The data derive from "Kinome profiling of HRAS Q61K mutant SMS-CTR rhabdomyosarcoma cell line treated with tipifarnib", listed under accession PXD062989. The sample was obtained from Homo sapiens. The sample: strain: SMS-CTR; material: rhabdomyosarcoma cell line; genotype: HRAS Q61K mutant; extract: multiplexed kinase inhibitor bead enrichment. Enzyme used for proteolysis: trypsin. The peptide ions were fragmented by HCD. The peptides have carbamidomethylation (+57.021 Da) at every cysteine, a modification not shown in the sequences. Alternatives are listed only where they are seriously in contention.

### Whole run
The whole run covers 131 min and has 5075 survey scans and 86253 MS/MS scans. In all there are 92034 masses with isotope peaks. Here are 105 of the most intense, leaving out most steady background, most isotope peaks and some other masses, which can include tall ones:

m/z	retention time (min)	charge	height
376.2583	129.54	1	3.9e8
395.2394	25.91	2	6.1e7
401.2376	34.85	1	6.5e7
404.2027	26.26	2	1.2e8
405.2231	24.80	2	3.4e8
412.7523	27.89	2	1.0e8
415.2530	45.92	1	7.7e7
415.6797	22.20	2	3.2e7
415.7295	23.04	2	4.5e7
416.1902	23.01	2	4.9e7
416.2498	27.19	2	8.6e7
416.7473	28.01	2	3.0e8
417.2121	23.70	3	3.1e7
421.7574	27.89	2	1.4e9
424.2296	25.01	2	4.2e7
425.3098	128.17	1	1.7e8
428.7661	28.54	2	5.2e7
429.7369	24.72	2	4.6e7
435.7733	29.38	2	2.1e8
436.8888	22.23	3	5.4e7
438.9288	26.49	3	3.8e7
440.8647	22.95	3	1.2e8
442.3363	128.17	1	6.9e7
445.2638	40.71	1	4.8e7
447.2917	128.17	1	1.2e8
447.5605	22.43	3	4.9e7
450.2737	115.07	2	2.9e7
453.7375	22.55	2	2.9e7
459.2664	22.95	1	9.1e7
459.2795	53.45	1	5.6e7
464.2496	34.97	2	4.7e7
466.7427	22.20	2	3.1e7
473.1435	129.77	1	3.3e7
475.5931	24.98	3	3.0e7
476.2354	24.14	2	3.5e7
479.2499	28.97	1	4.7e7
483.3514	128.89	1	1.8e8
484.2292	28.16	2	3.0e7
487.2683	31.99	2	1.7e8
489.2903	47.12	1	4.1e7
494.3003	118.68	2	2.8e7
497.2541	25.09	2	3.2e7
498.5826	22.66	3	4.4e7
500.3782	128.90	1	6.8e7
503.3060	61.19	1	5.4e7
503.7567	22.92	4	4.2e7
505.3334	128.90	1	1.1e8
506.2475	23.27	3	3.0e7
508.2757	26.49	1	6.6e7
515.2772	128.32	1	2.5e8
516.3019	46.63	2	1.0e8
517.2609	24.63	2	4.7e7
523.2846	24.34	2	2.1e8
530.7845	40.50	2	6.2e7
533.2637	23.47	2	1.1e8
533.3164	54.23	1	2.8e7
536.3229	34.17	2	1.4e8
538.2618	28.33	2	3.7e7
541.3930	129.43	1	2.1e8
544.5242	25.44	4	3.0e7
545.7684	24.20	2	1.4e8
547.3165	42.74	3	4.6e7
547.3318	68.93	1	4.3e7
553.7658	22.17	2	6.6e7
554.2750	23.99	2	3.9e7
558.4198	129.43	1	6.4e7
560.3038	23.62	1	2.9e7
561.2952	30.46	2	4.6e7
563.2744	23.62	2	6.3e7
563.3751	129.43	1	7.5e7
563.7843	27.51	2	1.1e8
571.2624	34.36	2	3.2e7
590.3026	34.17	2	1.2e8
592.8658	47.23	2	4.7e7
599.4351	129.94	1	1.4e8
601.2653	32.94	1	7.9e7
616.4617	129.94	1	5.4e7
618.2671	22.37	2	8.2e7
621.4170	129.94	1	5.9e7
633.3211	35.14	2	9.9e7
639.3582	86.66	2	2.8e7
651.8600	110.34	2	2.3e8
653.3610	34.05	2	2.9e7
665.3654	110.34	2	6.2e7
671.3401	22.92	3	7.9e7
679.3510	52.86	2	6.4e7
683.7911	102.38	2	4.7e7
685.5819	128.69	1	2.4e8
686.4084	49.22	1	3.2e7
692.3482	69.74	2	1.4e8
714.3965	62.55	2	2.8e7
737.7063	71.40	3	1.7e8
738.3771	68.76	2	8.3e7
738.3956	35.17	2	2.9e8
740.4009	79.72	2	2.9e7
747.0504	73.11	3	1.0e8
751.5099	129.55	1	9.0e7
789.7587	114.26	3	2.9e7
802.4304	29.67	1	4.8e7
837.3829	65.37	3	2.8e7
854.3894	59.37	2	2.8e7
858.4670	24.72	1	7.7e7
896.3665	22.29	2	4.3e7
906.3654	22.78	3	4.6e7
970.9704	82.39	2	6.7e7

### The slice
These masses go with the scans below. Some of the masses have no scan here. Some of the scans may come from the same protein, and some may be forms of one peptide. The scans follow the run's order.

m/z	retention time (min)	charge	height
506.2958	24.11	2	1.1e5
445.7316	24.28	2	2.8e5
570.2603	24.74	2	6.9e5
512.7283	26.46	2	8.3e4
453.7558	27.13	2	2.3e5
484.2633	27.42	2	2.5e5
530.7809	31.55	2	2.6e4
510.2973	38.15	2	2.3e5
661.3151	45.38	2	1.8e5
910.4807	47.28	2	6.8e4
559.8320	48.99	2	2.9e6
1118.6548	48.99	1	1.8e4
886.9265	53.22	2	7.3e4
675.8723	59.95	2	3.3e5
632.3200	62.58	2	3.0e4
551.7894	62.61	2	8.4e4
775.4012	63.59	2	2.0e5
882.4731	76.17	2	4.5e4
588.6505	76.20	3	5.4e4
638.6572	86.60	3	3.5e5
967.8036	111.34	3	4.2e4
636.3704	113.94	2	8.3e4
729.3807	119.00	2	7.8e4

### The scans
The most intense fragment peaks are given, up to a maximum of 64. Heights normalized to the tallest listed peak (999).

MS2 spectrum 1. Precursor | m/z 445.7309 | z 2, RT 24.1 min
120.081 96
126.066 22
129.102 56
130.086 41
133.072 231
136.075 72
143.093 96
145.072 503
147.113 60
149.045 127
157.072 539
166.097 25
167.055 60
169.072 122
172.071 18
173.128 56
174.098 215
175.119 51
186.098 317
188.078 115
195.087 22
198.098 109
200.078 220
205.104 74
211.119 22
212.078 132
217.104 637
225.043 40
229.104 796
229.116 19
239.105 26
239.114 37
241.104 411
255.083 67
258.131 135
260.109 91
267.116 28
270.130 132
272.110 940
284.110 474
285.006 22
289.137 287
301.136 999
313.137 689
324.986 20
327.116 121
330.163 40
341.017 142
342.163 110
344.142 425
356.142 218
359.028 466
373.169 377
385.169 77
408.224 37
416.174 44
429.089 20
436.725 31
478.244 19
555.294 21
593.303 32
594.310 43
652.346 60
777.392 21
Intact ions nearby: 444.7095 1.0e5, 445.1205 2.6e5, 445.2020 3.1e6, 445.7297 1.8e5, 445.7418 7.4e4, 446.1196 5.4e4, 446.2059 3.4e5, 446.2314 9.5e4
Annotated peaks: 120.081 = imm. F, 129.102 = y1-H2O, 130.086 = y1-NH3, 147.113 = y1, 211.119 = a2, 239.114 = b2, 408.224 = y4, 436.725 = precursor-H2O^2, 555.294 = y5, 652.346 = y6
First choice: HTPFGGFK
Match confidence: tentative
Source protein: Aldehyde dehydrogenase X, mitochondrial (ALDH1B1, P30837), if the peptide is right

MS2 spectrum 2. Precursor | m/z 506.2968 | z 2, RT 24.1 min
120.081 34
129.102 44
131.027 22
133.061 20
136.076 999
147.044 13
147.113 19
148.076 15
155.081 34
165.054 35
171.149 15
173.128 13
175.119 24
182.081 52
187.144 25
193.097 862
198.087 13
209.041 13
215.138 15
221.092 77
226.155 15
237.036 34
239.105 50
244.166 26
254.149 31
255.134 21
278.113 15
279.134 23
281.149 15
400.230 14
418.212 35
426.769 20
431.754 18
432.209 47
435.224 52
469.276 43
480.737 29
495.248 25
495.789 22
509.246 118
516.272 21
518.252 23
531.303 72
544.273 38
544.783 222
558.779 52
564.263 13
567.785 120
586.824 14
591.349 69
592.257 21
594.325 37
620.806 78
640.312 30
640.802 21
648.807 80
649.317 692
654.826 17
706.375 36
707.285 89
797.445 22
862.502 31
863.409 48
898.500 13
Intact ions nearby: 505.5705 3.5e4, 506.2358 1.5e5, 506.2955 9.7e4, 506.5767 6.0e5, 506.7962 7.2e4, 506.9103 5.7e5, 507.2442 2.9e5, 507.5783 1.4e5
Annotated peaks: 129.102 = y1-H2O, 147.113 = y1, 187.144 = a2, 215.138 = b2, 226.155 = y2-H2O, 244.166 = y2, 469.276 = y5, 797.445 = y8, 898.500 = y9
First choice: ITSIQPGAPK
Match confidence: tentative
Source protein: Serine/threonine-protein kinase PAK 4 (PAK4, O96013), if the peptide is right

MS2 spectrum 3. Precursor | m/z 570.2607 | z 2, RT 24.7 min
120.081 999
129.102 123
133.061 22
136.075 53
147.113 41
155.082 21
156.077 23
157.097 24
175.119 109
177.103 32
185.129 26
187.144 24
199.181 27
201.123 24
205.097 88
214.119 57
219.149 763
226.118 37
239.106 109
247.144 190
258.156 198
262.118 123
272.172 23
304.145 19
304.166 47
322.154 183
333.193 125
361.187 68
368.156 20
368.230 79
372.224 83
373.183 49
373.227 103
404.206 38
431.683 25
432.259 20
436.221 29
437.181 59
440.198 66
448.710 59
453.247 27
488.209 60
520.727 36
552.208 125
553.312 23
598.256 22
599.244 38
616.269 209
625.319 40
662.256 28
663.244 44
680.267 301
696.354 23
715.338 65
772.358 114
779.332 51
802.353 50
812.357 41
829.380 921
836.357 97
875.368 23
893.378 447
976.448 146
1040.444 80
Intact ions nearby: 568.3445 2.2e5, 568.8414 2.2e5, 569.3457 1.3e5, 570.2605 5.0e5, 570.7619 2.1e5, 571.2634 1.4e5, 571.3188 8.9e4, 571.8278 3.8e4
Annotated peaks: 120.081 = imm. F, 129.102 = internal GV-CO, 157.097 = internal GV, 175.119 = y1, 177.103 = internal FG-CO, 205.097 = internal FG, 214.119 = internal GGV, 219.149 = a2, 247.144 = b2, 258.156 = y2-CH4SO, 262.118 = internal FGG, 304.145 = y2-H2O, 304.166 = b3, 322.154 = y2, 333.193 = a4, 361.187 = b4, 373.183 = y3-CH4SO, 437.181 = y3, 488.209 = y4-CH4SO, 520.727 = y9^2, 552.208 = y4, 616.269 = y5-CH4SO, 662.256 = y5-H2O, 663.244 = y5-NH3, 680.267 = y5, 715.338 = y6-CH4SO, 772.358 = y7-CH4SO, 779.332 = y6, 829.380 = y8-CH4SO, 836.357 = y7, 875.368 = y8-H2O, 893.378 = y8, 976.448 = y9-CH4SO, 1040.444 = y9
First choice: VFGGVQDDM[Oxidation]R
Match confidence: firm
Source protein: Aldehyde dehydrogenase X, mitochondrial (ALDH1B1, P30837)

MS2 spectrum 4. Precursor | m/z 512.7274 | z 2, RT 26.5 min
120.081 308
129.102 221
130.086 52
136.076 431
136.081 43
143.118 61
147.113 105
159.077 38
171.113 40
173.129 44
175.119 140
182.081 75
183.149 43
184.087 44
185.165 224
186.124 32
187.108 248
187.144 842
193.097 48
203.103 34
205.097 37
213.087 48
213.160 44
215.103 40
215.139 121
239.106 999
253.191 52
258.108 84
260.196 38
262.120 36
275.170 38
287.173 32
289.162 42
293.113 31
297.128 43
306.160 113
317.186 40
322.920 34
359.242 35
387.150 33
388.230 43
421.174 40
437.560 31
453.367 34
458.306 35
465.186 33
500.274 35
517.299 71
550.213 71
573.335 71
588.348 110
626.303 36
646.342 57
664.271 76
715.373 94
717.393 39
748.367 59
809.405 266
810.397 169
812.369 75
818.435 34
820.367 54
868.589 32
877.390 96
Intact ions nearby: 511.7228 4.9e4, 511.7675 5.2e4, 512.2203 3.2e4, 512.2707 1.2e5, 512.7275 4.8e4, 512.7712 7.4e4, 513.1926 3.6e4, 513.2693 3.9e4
Annotated peaks: 120.081 = imm. F, 175.119 = y1, 205.097 = b2, 262.120 = b3, 306.160 = y2, 664.271 = y5, 820.367 = y7, 877.390 = y8
First choice: FGGVQDDMR
Match confidence: fair
Source protein: Aldehyde dehydrogenase X, mitochondrial (ALDH1B1, P30837), if the peptide is right

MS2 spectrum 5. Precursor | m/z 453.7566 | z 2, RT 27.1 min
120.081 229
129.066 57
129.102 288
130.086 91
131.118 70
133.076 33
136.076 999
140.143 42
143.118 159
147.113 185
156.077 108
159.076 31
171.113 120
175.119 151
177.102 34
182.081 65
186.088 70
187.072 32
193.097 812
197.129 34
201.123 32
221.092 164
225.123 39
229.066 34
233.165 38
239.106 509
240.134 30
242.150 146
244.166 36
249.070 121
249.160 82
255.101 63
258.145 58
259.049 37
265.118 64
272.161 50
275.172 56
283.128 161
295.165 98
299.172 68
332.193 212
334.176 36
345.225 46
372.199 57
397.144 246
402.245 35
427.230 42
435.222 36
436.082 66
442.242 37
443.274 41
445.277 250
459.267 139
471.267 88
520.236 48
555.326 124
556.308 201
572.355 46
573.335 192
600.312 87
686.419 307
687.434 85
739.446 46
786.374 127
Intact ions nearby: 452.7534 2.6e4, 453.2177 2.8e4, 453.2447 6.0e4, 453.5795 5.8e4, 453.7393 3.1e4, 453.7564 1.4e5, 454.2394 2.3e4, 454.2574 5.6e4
Annotated peaks: 129.102 = y1-H2O, 130.086 = y1-NH3, 136.076 = imm. Y, 143.118 = internal LG-CO, 147.113 = y1, 171.113 = internal LG, 186.088 = internal GQ, 193.097 = a2, 221.092 = b2, 242.150 = internal IQ, 258.145 = y2-NH3, 275.172 = y2, 299.172 = internal QLG, 332.193 = y3, 334.176 = b3, 427.230 = internal QLGQ, 445.277 = y4, 556.308 = y5-NH3, 573.335 = y5, 686.419 = y6
First choice: GYIQLGQK
Match confidence: firm
Source protein: Aldehyde dehydrogenase X, mitochondrial (ALDH1B1, P30837)

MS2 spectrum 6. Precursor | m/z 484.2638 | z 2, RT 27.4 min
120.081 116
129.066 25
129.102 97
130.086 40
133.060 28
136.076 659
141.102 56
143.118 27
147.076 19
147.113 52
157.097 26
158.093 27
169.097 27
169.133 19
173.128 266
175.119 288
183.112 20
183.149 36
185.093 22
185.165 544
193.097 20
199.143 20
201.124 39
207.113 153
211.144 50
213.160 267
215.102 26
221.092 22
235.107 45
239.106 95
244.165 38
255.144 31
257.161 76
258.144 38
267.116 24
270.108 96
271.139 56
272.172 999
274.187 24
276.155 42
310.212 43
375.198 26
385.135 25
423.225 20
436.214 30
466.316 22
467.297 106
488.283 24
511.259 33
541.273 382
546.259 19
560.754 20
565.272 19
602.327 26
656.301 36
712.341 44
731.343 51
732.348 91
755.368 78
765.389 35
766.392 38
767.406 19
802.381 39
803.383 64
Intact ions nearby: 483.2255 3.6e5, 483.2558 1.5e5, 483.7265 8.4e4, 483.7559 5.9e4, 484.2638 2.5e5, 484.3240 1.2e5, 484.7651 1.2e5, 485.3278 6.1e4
Annotated peaks: 158.093 = y1-NH3, 175.119 = y1, 185.165 = a2, 199.143 = internal VV, 213.160 = b2, 215.102 = internal VD, 255.144 = y2-NH3, 270.108 = internal DPG, 271.139 = y5^2, 272.172 = y2, 385.135 = internal DPGD, 541.273 = y5, 656.301 = y6, 755.368 = y7
First choice: LVVDPGDPR
Match confidence: firm
Source protein: Serine/threonine-protein kinase PAK 4 (PAK4, O96013)

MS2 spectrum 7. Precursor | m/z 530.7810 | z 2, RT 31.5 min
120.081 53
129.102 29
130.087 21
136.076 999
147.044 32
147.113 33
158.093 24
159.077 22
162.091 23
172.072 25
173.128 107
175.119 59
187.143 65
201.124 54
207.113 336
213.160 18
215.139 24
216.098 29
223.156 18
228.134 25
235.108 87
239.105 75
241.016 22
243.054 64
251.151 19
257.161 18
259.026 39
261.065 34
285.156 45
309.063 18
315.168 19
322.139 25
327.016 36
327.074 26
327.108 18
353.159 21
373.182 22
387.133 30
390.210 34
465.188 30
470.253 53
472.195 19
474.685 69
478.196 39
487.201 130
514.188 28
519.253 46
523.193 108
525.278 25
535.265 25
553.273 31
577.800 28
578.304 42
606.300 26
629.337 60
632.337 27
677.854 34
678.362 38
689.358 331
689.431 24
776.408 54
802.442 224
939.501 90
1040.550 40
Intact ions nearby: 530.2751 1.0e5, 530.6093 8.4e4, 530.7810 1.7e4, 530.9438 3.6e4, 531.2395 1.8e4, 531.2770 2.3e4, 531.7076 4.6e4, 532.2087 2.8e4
Annotated peaks: 120.081 = imm. F, 158.093 = y1-NH3, 172.072 = b2, 175.119 = y1, 257.161 = a3, 285.156 = b3, 373.182 = y4-NH3, 390.210 = y4, 629.337 = y7, 776.408 = y8
First choice: NGIFPAAAGSR
Match confidence: good
Source protein: ADP-ribosylation factor-like protein 6-interacting protein 6 (ARL6IP6, Q8N6S5)

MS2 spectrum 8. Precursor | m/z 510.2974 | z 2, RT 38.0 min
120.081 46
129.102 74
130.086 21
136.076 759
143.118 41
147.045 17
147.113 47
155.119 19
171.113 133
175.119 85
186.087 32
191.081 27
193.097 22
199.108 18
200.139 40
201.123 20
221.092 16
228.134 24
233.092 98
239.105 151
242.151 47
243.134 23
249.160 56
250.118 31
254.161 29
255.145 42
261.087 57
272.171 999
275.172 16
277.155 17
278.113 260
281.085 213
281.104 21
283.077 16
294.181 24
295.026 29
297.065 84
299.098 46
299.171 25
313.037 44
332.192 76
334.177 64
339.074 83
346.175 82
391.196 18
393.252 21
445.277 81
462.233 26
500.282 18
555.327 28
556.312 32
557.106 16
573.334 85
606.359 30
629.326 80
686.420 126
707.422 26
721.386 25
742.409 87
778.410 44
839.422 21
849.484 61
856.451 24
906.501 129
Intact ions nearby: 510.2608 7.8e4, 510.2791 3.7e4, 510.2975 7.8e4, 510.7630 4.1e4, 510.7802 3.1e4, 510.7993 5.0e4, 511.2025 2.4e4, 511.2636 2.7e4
Compared with scan 5, the neutral mass is about 113.08 Da heavier. Shared peaks include that scan's y1, y2, y3, y4, y5 and y6. Moved by the same mass: that scan's b2 to 334.177 (b3 here).
Annotated peaks: 129.102 = y1-H2O, 130.086 = y1-NH3, 136.076 = imm. Y, 143.118 = a2, 147.113 = y1, 171.113 = b2, 275.172 = y2, 299.171 = internal QLG, 332.192 = y3, 334.177 = b3, 445.277 = y4, 462.233 = internal GYIQ, 556.312 = y5-NH3, 573.334 = y5, 686.420 = y6, 849.484 = y7, 856.451 = b8-NH3, 906.501 = y8
First choice: LGYIQLGQK
Match confidence: firm
Source protein: Aldehyde dehydrogenase X, mitochondrial (ALDH1B1, P30837)

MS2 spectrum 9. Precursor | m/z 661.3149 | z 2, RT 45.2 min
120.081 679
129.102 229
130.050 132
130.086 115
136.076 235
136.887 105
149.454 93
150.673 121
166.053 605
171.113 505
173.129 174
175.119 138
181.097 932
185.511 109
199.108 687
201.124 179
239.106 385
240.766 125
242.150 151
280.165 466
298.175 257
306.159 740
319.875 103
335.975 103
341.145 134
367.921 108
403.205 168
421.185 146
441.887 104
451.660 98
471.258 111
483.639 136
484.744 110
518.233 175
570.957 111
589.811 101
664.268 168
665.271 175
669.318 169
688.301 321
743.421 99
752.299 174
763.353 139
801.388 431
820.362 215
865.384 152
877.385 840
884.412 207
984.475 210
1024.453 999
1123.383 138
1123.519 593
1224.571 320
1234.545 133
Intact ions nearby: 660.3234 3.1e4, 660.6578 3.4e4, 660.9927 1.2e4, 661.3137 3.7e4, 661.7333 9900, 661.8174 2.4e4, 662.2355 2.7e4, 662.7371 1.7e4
Annotated peaks: 120.081 = imm. F, 171.113 = a2, 173.129 = internal TV-CO, 175.119 = y1, 181.097 = b2-H2O, 199.108 = b2, 201.124 = internal TV, 280.165 = b3-H2O, 298.175 = b3, 306.159 = y2, 421.185 = y3, 664.268 = y5, 820.362 = y7, 877.385 = y8, 884.412 = b9-NH3, 1024.453 = y9, 1123.519 = y10, 1224.571 = y11
First choice: PTVFGGVQDDMR
Match confidence: firm
Source protein: Aldehyde dehydrogenase X, mitochondrial (ALDH1B1, P30837)

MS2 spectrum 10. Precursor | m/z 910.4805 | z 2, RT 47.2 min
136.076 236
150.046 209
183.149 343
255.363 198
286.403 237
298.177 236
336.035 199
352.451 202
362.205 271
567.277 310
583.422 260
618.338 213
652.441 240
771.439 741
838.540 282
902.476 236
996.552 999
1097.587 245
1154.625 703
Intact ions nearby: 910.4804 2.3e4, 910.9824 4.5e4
Annotated peaks: 183.149 = a2, 298.177 = b3, 362.205 = y4, 567.277 = b6, 618.338 = y14-H2O^2, 771.439 = y9, 996.552 = y11, 1154.625 = y13
First choice: PLSGPDVGTPQPAGLASGAK
Match confidence: good
Source protein: Serine/threonine-protein kinase PAK 4 (PAK4, O96013)

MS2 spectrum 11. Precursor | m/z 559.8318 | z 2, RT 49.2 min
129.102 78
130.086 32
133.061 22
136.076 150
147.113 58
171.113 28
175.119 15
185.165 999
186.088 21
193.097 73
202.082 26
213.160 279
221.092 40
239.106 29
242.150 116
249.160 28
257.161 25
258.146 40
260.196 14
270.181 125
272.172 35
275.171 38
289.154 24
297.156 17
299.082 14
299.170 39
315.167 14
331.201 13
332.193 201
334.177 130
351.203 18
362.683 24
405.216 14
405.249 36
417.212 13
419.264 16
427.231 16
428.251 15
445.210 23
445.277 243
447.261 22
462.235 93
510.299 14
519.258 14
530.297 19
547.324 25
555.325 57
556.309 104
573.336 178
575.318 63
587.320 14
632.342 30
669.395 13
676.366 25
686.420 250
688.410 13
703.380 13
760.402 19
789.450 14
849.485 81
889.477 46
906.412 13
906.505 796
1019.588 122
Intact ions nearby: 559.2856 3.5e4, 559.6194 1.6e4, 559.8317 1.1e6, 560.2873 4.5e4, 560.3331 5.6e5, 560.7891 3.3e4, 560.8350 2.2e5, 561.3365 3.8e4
Compared with scan 8, the neutral mass is about 99.07 Da heavier. The peaks in common include that scan's y1, y2, y3, y4, y5, y6, y7 and y8. Shifted by that mass: scan 8's b2 to 270.181 (b3 here).
Annotated peaks: 129.102 = y1-H2O, 130.086 = y1-NH3, 136.076 = imm. Y, 147.113 = y1, 171.113 = internal LG, 185.165 = a2, 186.088 = internal GQ, 193.097 = internal GY-CO, 213.160 = b2, 221.092 = internal GY, 242.150 = internal IQ, 257.161 = y2-H2O, 258.146 = y2-NH3, 270.181 = b3, 275.171 = y2, 299.170 = internal QLG, 315.167 = y3-NH3, 332.193 = y3, 334.177 = internal LGY, 405.216 = internal YIQ, 427.231 = internal QLGQ, 428.251 = y4-NH3, 445.277 = y4, 447.261 = internal LGYI, 462.235 = internal GYIQ, 510.299 = y9^2, 556.309 = y5-NH3, 573.336 = y5, 669.395 = y6-NH3, 686.420 = y6, 849.485 = y7, 889.477 = y8-NH3, 906.505 = y8, 1019.588 = y9
First choice: VLGYIQLGQK
Match confidence: firm
Source protein: Aldehyde dehydrogenase X, mitochondrial (ALDH1B1, P30837)

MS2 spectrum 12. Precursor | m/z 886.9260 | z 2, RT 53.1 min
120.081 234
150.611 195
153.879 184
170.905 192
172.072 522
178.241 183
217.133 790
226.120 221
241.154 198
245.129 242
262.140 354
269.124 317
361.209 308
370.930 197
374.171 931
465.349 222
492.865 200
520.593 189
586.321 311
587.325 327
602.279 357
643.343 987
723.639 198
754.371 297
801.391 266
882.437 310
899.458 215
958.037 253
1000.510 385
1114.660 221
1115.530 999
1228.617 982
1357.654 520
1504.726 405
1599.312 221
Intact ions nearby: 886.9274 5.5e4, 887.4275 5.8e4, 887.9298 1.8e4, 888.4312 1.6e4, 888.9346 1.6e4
Annotated peaks: 120.081 = imm. F, 172.072 = b2, 217.133 = internal PF-CO, 226.120 = internal PQ, 245.129 = internal PF, 262.140 = y2, 269.124 = b3, 361.209 = y3, 374.171 = internal PFE, 586.321 = y5, 602.279 = internal PFELD, 643.343 = y6, 754.371 = y7-NH3, 801.391 = y14^2, 882.437 = y8-NH3, 899.458 = y8, 1000.510 = y9, 1115.530 = y10, 1228.617 = y11, 1357.654 = y12, 1504.726 = y13
First choice: GNPFELDTQQGPQVDK
Match confidence: firm
Source protein: Aldehyde dehydrogenase X, mitochondrial (ALDH1B1, P30837)

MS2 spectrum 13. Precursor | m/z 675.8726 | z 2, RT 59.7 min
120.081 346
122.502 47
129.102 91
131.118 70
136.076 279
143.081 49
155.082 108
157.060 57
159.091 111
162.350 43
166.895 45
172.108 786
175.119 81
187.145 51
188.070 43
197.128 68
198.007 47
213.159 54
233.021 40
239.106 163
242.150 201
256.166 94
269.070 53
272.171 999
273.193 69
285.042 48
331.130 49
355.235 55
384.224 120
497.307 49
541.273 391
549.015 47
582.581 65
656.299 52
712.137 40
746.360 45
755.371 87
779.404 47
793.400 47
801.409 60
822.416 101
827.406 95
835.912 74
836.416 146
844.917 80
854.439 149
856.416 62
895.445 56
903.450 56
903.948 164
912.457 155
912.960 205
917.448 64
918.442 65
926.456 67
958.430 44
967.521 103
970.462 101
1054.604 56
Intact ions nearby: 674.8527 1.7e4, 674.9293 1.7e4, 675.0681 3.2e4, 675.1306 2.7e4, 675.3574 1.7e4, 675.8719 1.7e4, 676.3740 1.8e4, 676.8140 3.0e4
Relative to scan 6, the neutral mass is about 383.22 Da heavier. The peaks in common include scan 6's y1, y2, y5, y6 and y7.
Annotated peaks: 143.081 = b2, 175.119 = y1, 256.166 = b3, 272.171 = y2, 355.235 = internal LQL, 384.224 = b4, 497.307 = b5, 541.273 = y5, 656.299 = y6, 755.371 = y7, 854.439 = y8, 967.521 = y9
First choice: AALQLVVDPGDPR
Match confidence: firm
Source protein: Serine/threonine-protein kinase PAK 4 (PAK4, O96013)

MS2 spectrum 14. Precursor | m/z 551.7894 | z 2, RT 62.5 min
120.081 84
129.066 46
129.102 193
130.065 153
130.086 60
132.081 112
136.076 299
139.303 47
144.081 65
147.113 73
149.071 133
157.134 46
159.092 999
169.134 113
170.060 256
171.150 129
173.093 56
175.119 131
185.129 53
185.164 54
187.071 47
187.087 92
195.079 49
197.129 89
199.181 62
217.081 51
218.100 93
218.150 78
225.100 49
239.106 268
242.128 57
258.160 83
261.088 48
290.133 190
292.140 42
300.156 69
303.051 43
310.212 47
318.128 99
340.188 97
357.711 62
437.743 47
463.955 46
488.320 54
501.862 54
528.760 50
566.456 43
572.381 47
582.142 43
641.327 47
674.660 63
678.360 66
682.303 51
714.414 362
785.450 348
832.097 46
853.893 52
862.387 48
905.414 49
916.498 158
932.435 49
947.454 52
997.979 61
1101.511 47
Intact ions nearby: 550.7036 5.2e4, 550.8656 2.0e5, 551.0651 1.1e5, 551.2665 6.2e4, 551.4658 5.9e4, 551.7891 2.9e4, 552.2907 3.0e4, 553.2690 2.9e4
Annotated peaks: 159.092 = imm. W, 175.119 = y1, 290.133 = a2, 318.128 = b2, 340.188 = internal PEL, 357.711 = y6^2, 488.320 = y4, 714.414 = y6, 785.450 = y7, 916.498 = y8
First choice: WMAPELISR
Match confidence: firm
Source protein: Serine/threonine-protein kinase PAK 4 (PAK4, O96013)

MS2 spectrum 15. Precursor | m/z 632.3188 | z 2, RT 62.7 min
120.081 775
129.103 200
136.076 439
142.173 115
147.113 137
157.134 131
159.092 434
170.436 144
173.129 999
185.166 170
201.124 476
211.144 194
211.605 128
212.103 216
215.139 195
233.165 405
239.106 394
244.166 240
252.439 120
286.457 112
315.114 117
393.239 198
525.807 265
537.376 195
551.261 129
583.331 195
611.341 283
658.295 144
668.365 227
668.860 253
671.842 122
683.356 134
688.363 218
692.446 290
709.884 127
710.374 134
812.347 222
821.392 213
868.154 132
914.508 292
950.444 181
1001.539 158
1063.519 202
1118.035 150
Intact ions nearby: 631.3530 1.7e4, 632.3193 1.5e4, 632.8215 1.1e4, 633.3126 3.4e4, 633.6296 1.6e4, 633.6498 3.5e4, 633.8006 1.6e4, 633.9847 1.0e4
Annotated peaks: 129.103 = y1-H2O, 147.113 = y1, 173.129 = a2, 201.124 = b2, 244.166 = y2, 821.392 = y7, 950.444 = y8, 1063.519 = y9
First choice: TVIEDMLAM[Oxidation]PK
Match confidence: tentative
Lower-ranked matches: TVIEDM[Oxidation]LAMPK (tentative)
The fragments leave the site open.
Source protein: Growth arrest-specific protein 1 (GAS1, P54826)

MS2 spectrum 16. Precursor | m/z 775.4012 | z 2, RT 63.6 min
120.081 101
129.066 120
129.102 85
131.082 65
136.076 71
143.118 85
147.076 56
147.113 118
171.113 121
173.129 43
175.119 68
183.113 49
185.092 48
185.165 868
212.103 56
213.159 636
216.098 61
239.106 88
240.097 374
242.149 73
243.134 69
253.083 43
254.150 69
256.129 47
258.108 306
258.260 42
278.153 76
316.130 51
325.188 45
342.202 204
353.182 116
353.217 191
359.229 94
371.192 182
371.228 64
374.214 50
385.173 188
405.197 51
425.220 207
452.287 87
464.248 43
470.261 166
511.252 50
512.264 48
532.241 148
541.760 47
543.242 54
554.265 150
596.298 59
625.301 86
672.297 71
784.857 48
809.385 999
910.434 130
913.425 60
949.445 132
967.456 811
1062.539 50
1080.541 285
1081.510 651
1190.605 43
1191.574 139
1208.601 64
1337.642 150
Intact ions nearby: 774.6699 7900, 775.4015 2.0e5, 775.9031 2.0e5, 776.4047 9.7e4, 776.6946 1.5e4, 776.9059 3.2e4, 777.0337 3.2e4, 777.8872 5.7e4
Annotated peaks: 120.081 = imm. F, 129.102 = y1-H2O, 143.118 = internal LG-CO, 147.113 = y1, 171.113 = internal LG, 185.092 = internal PS, 185.165 = a2, 213.159 = b2, 240.097 = internal EQ-H2O, 242.149 = internal QL, 243.134 = internal IE, 256.129 = internal GTP, 258.108 = internal EQ, 278.153 = y2, 342.202 = b3, 353.182 = internal IEQ-H2O, 371.192 = internal IEQ, 385.173 = internal PSAE, 405.197 = y7^2, 425.220 = y3, 470.261 = b4, 532.241 = internal PSAEF, 554.265 = y4, 625.301 = y5, 809.385 = y7, 910.434 = y8, 949.445 = y9-H2O, 967.456 = y9, 1062.539 = y10-H2O, 1080.541 = y10, 1191.574 = y11-NH3, 1208.601 = y11, 1337.642 = y12
First choice: VIEQLGTPSAEFMK
Match confidence: firm
Source protein: Mitogen-activated protein kinase 9 (MAPK9, P45984)

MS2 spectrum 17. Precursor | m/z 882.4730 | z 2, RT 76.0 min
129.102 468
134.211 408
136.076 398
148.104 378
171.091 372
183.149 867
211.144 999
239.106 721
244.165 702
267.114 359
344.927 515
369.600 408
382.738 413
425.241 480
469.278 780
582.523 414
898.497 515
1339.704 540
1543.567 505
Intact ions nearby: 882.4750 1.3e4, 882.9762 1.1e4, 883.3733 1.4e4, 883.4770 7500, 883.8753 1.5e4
Annotated peaks: 129.102 = y1-H2O, 183.149 = a2, 211.144 = b2, 244.165 = y2, 425.241 = b4, 469.278 = y5, 898.497 = y9, 1339.704 = y13
First choice: PLVDPACITSIQPGAPK
Match confidence: good
Source protein: Serine/threonine-protein kinase PAK 4 (PAK4, O96013)

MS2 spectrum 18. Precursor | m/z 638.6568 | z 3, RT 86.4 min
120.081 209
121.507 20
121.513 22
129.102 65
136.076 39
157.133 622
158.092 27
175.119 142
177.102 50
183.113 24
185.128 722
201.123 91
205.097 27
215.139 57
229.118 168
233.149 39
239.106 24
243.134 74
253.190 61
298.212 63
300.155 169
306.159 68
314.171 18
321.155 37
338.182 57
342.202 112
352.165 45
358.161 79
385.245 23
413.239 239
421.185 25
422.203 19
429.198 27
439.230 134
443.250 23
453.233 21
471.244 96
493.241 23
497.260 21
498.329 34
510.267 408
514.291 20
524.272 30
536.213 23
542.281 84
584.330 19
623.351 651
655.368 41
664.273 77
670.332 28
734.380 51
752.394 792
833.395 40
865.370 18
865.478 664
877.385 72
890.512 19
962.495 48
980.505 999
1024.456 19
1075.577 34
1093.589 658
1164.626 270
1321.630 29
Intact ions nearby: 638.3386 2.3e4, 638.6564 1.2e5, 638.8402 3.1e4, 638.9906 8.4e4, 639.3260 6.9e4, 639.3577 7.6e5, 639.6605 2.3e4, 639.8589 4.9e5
Compared with scan 9, this peptide measures about 592.33 Da heavier. Shared peaks include scan 9's y1, y2, y3, y5, y8 and y9. Shifted by that mass: scan 9's b3 to 890.512 (b8 here).
Annotated peaks: 120.081 = imm. F, 158.092 = y1-NH3, 175.119 = y1, 177.102 = a2, 205.097 = b2, 306.159 = y2, 352.165 = b3, 421.185 = y3, 536.213 = y4, 664.273 = y5, 877.385 = y8, 890.512 = b8, 1024.456 = y9, 1321.630 = y12
First choice: GFFIKPTVFGGVQDDMR
Match confidence: good
Source protein: Aldehyde dehydrogenase X, mitochondrial (ALDH1B1, P30837)
Apparently also in the isolation window: LALDIEIATYR [z=2] - 185.128 = b2, 298.212 = b3, 338.182 = y2, 413.239 = b4, 439.230 = y3, 510.267 = y4, 623.351 = y5, 655.368 = b6, 752.394 = y6, 865.478 = y7, 980.505 = y8, 1093.589 = y9, 1164.626 = y10

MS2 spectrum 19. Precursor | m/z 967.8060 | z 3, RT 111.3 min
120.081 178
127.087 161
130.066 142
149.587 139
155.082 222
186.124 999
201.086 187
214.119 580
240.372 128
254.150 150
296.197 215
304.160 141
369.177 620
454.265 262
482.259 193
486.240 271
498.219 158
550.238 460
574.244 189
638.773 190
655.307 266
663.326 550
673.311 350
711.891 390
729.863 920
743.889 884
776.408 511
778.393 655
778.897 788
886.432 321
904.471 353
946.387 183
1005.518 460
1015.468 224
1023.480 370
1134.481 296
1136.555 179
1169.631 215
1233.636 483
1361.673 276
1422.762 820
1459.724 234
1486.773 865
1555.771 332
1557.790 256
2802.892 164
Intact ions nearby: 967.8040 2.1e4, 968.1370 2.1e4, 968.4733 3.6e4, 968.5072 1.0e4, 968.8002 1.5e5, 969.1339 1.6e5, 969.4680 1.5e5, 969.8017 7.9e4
Annotated peaks: 296.197 = b3-H2O, 304.160 = y2, 729.863 = y12^2, 778.393 = b6, 1023.480 = y8, 1136.555 = y9, 1361.673 = y11, 1555.771 = y13
First choice: ITVWYDPAEAEAPPPQIYDAQLEER
Match confidence: good
Source protein: Mitogen-activated protein kinase 9 (MAPK9, P45984)

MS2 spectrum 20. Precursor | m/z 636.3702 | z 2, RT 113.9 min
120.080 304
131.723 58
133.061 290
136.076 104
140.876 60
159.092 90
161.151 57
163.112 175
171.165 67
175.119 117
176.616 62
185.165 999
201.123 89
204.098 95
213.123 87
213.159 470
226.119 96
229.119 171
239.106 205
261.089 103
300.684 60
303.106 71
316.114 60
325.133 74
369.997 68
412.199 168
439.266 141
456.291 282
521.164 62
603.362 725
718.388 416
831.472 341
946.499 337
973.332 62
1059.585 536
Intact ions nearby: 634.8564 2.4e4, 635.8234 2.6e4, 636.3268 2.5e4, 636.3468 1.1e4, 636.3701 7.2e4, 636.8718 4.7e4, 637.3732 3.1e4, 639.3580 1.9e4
Annotated peaks: 120.080 = imm. F, 175.119 = y1, 185.165 = a2, 201.123 = internal LD-CO, 213.159 = b2, 229.119 = internal LD, 439.266 = y4-NH3, 456.291 = y4, 603.362 = y5, 718.388 = y6, 831.472 = y7, 946.499 = y8, 1059.585 = y9
First choice: LVLDLDFPALR
Match confidence: firm
Source protein: Rho-associated protein kinase 2 (ROCK2, O75116)

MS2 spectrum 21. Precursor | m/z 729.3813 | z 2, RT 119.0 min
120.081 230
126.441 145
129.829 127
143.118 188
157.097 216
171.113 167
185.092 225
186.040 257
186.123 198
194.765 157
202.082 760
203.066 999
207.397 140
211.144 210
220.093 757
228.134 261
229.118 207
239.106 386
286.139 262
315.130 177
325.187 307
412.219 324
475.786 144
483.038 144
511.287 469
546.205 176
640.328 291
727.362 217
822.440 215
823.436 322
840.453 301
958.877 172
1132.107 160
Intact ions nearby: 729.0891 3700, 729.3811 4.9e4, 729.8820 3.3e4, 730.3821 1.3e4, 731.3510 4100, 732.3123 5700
Annotated peaks: 143.118 = internal GL-CO, 157.097 = a2, 171.113 = internal GL, 185.092 = b2, 202.082 = y2-H2O, 203.066 = y2-NH3, 211.144 = internal PI, 220.093 = y2, 228.134 = internal IN, 229.118 = internal VE, 286.139 = internal LDG, 325.187 = internal PIN, 412.219 = b4, 511.287 = b5, 640.328 = b6, 727.362 = b7, 822.440 = b8-H2O, 840.453 = b8
First choice: SPINVESLLDGLNS
Match confidence: firm
Source protein: Rho-associated protein kinase 2 (ROCK2, O75116)

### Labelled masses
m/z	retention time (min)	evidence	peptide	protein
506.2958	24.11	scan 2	ITSIQPGAPK (only a guess)	PAK4, if the peptide is right
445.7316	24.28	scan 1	HTPFGGFK (uncertain)	ALDH1B1, if the peptide is right
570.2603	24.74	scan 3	VFGGVQDDM[Oxidation]R	ALDH1B1
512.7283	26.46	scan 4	FGGVQDDMR (uncertain)	ALDH1B1, if the peptide is right
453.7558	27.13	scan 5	GYIQLGQK	ALDH1B1
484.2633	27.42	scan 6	LVVDPGDPR	PAK4
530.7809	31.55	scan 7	NGIFPAAAGSR	ARL6IP6
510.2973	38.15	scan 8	LGYIQLGQK	ALDH1B1
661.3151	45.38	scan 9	PTVFGGVQDDMR	ALDH1B1
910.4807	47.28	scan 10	PLSGPDVGTPQPAGLASGAK	PAK4
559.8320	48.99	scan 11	VLGYIQLGQK	ALDH1B1
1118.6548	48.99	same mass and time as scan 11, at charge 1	VLGYIQLGQK	ALDH1B1
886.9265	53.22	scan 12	GNPFELDTQQGPQVDK	ALDH1B1
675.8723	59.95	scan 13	AALQLVVDPGDPR	PAK4
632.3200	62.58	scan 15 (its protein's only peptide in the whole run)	TVIEDMLAM[Oxidation]PK (site uncertain)	GAS1 (rests on one peptide)
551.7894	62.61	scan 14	WMAPELISR	PAK4
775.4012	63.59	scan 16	VIEQLGTPSAEFMK	MAPK9
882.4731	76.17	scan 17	PLVDPACITSIQPGAPK	PAK4
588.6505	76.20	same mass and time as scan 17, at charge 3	PLVDPACITSIQPGAPK	PAK4
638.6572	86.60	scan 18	GFFIKPTVFGGVQDDMR	ALDH1B1
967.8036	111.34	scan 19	ITVWYDPAEAEAPPPQIYDAQLEER	MAPK9
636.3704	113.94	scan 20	LVLDLDFPALR	ROCK2
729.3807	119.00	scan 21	SPINVESLLDGLNS	ROCK2

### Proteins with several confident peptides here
- Scans 3, 5, 8, 9, 11, 12 and 18: 7 peptides of Aldehyde dehydrogenase X, mitochondrial (ALDH1B1, P30837). These scans cover residues 349-364, 370-379 and 395-411 of its 517 residues. Scans 1 and 4 may belong here too.
- Scans 6, 10, 13, 14 and 17: 5 peptides of Serine/threonine-protein kinase PAK 4 (PAK4, O96013). These scans cover residues 52-68, 179-198, 306-318 and 481-489 of its 591 residues. Scan 2 may belong here too.
- Scans 16 and 19: 2 peptides of Mitogen-activated protein kinase 9 (MAPK9, P45984). These scans cover residues 237-250 and 321-345 of its 424 residues.
- Scans 20 and 21: 2 peptides of Rho-associated protein kinase 2 (ROCK2, O75116). These scans cover residues 39-63 of its 1388 residues.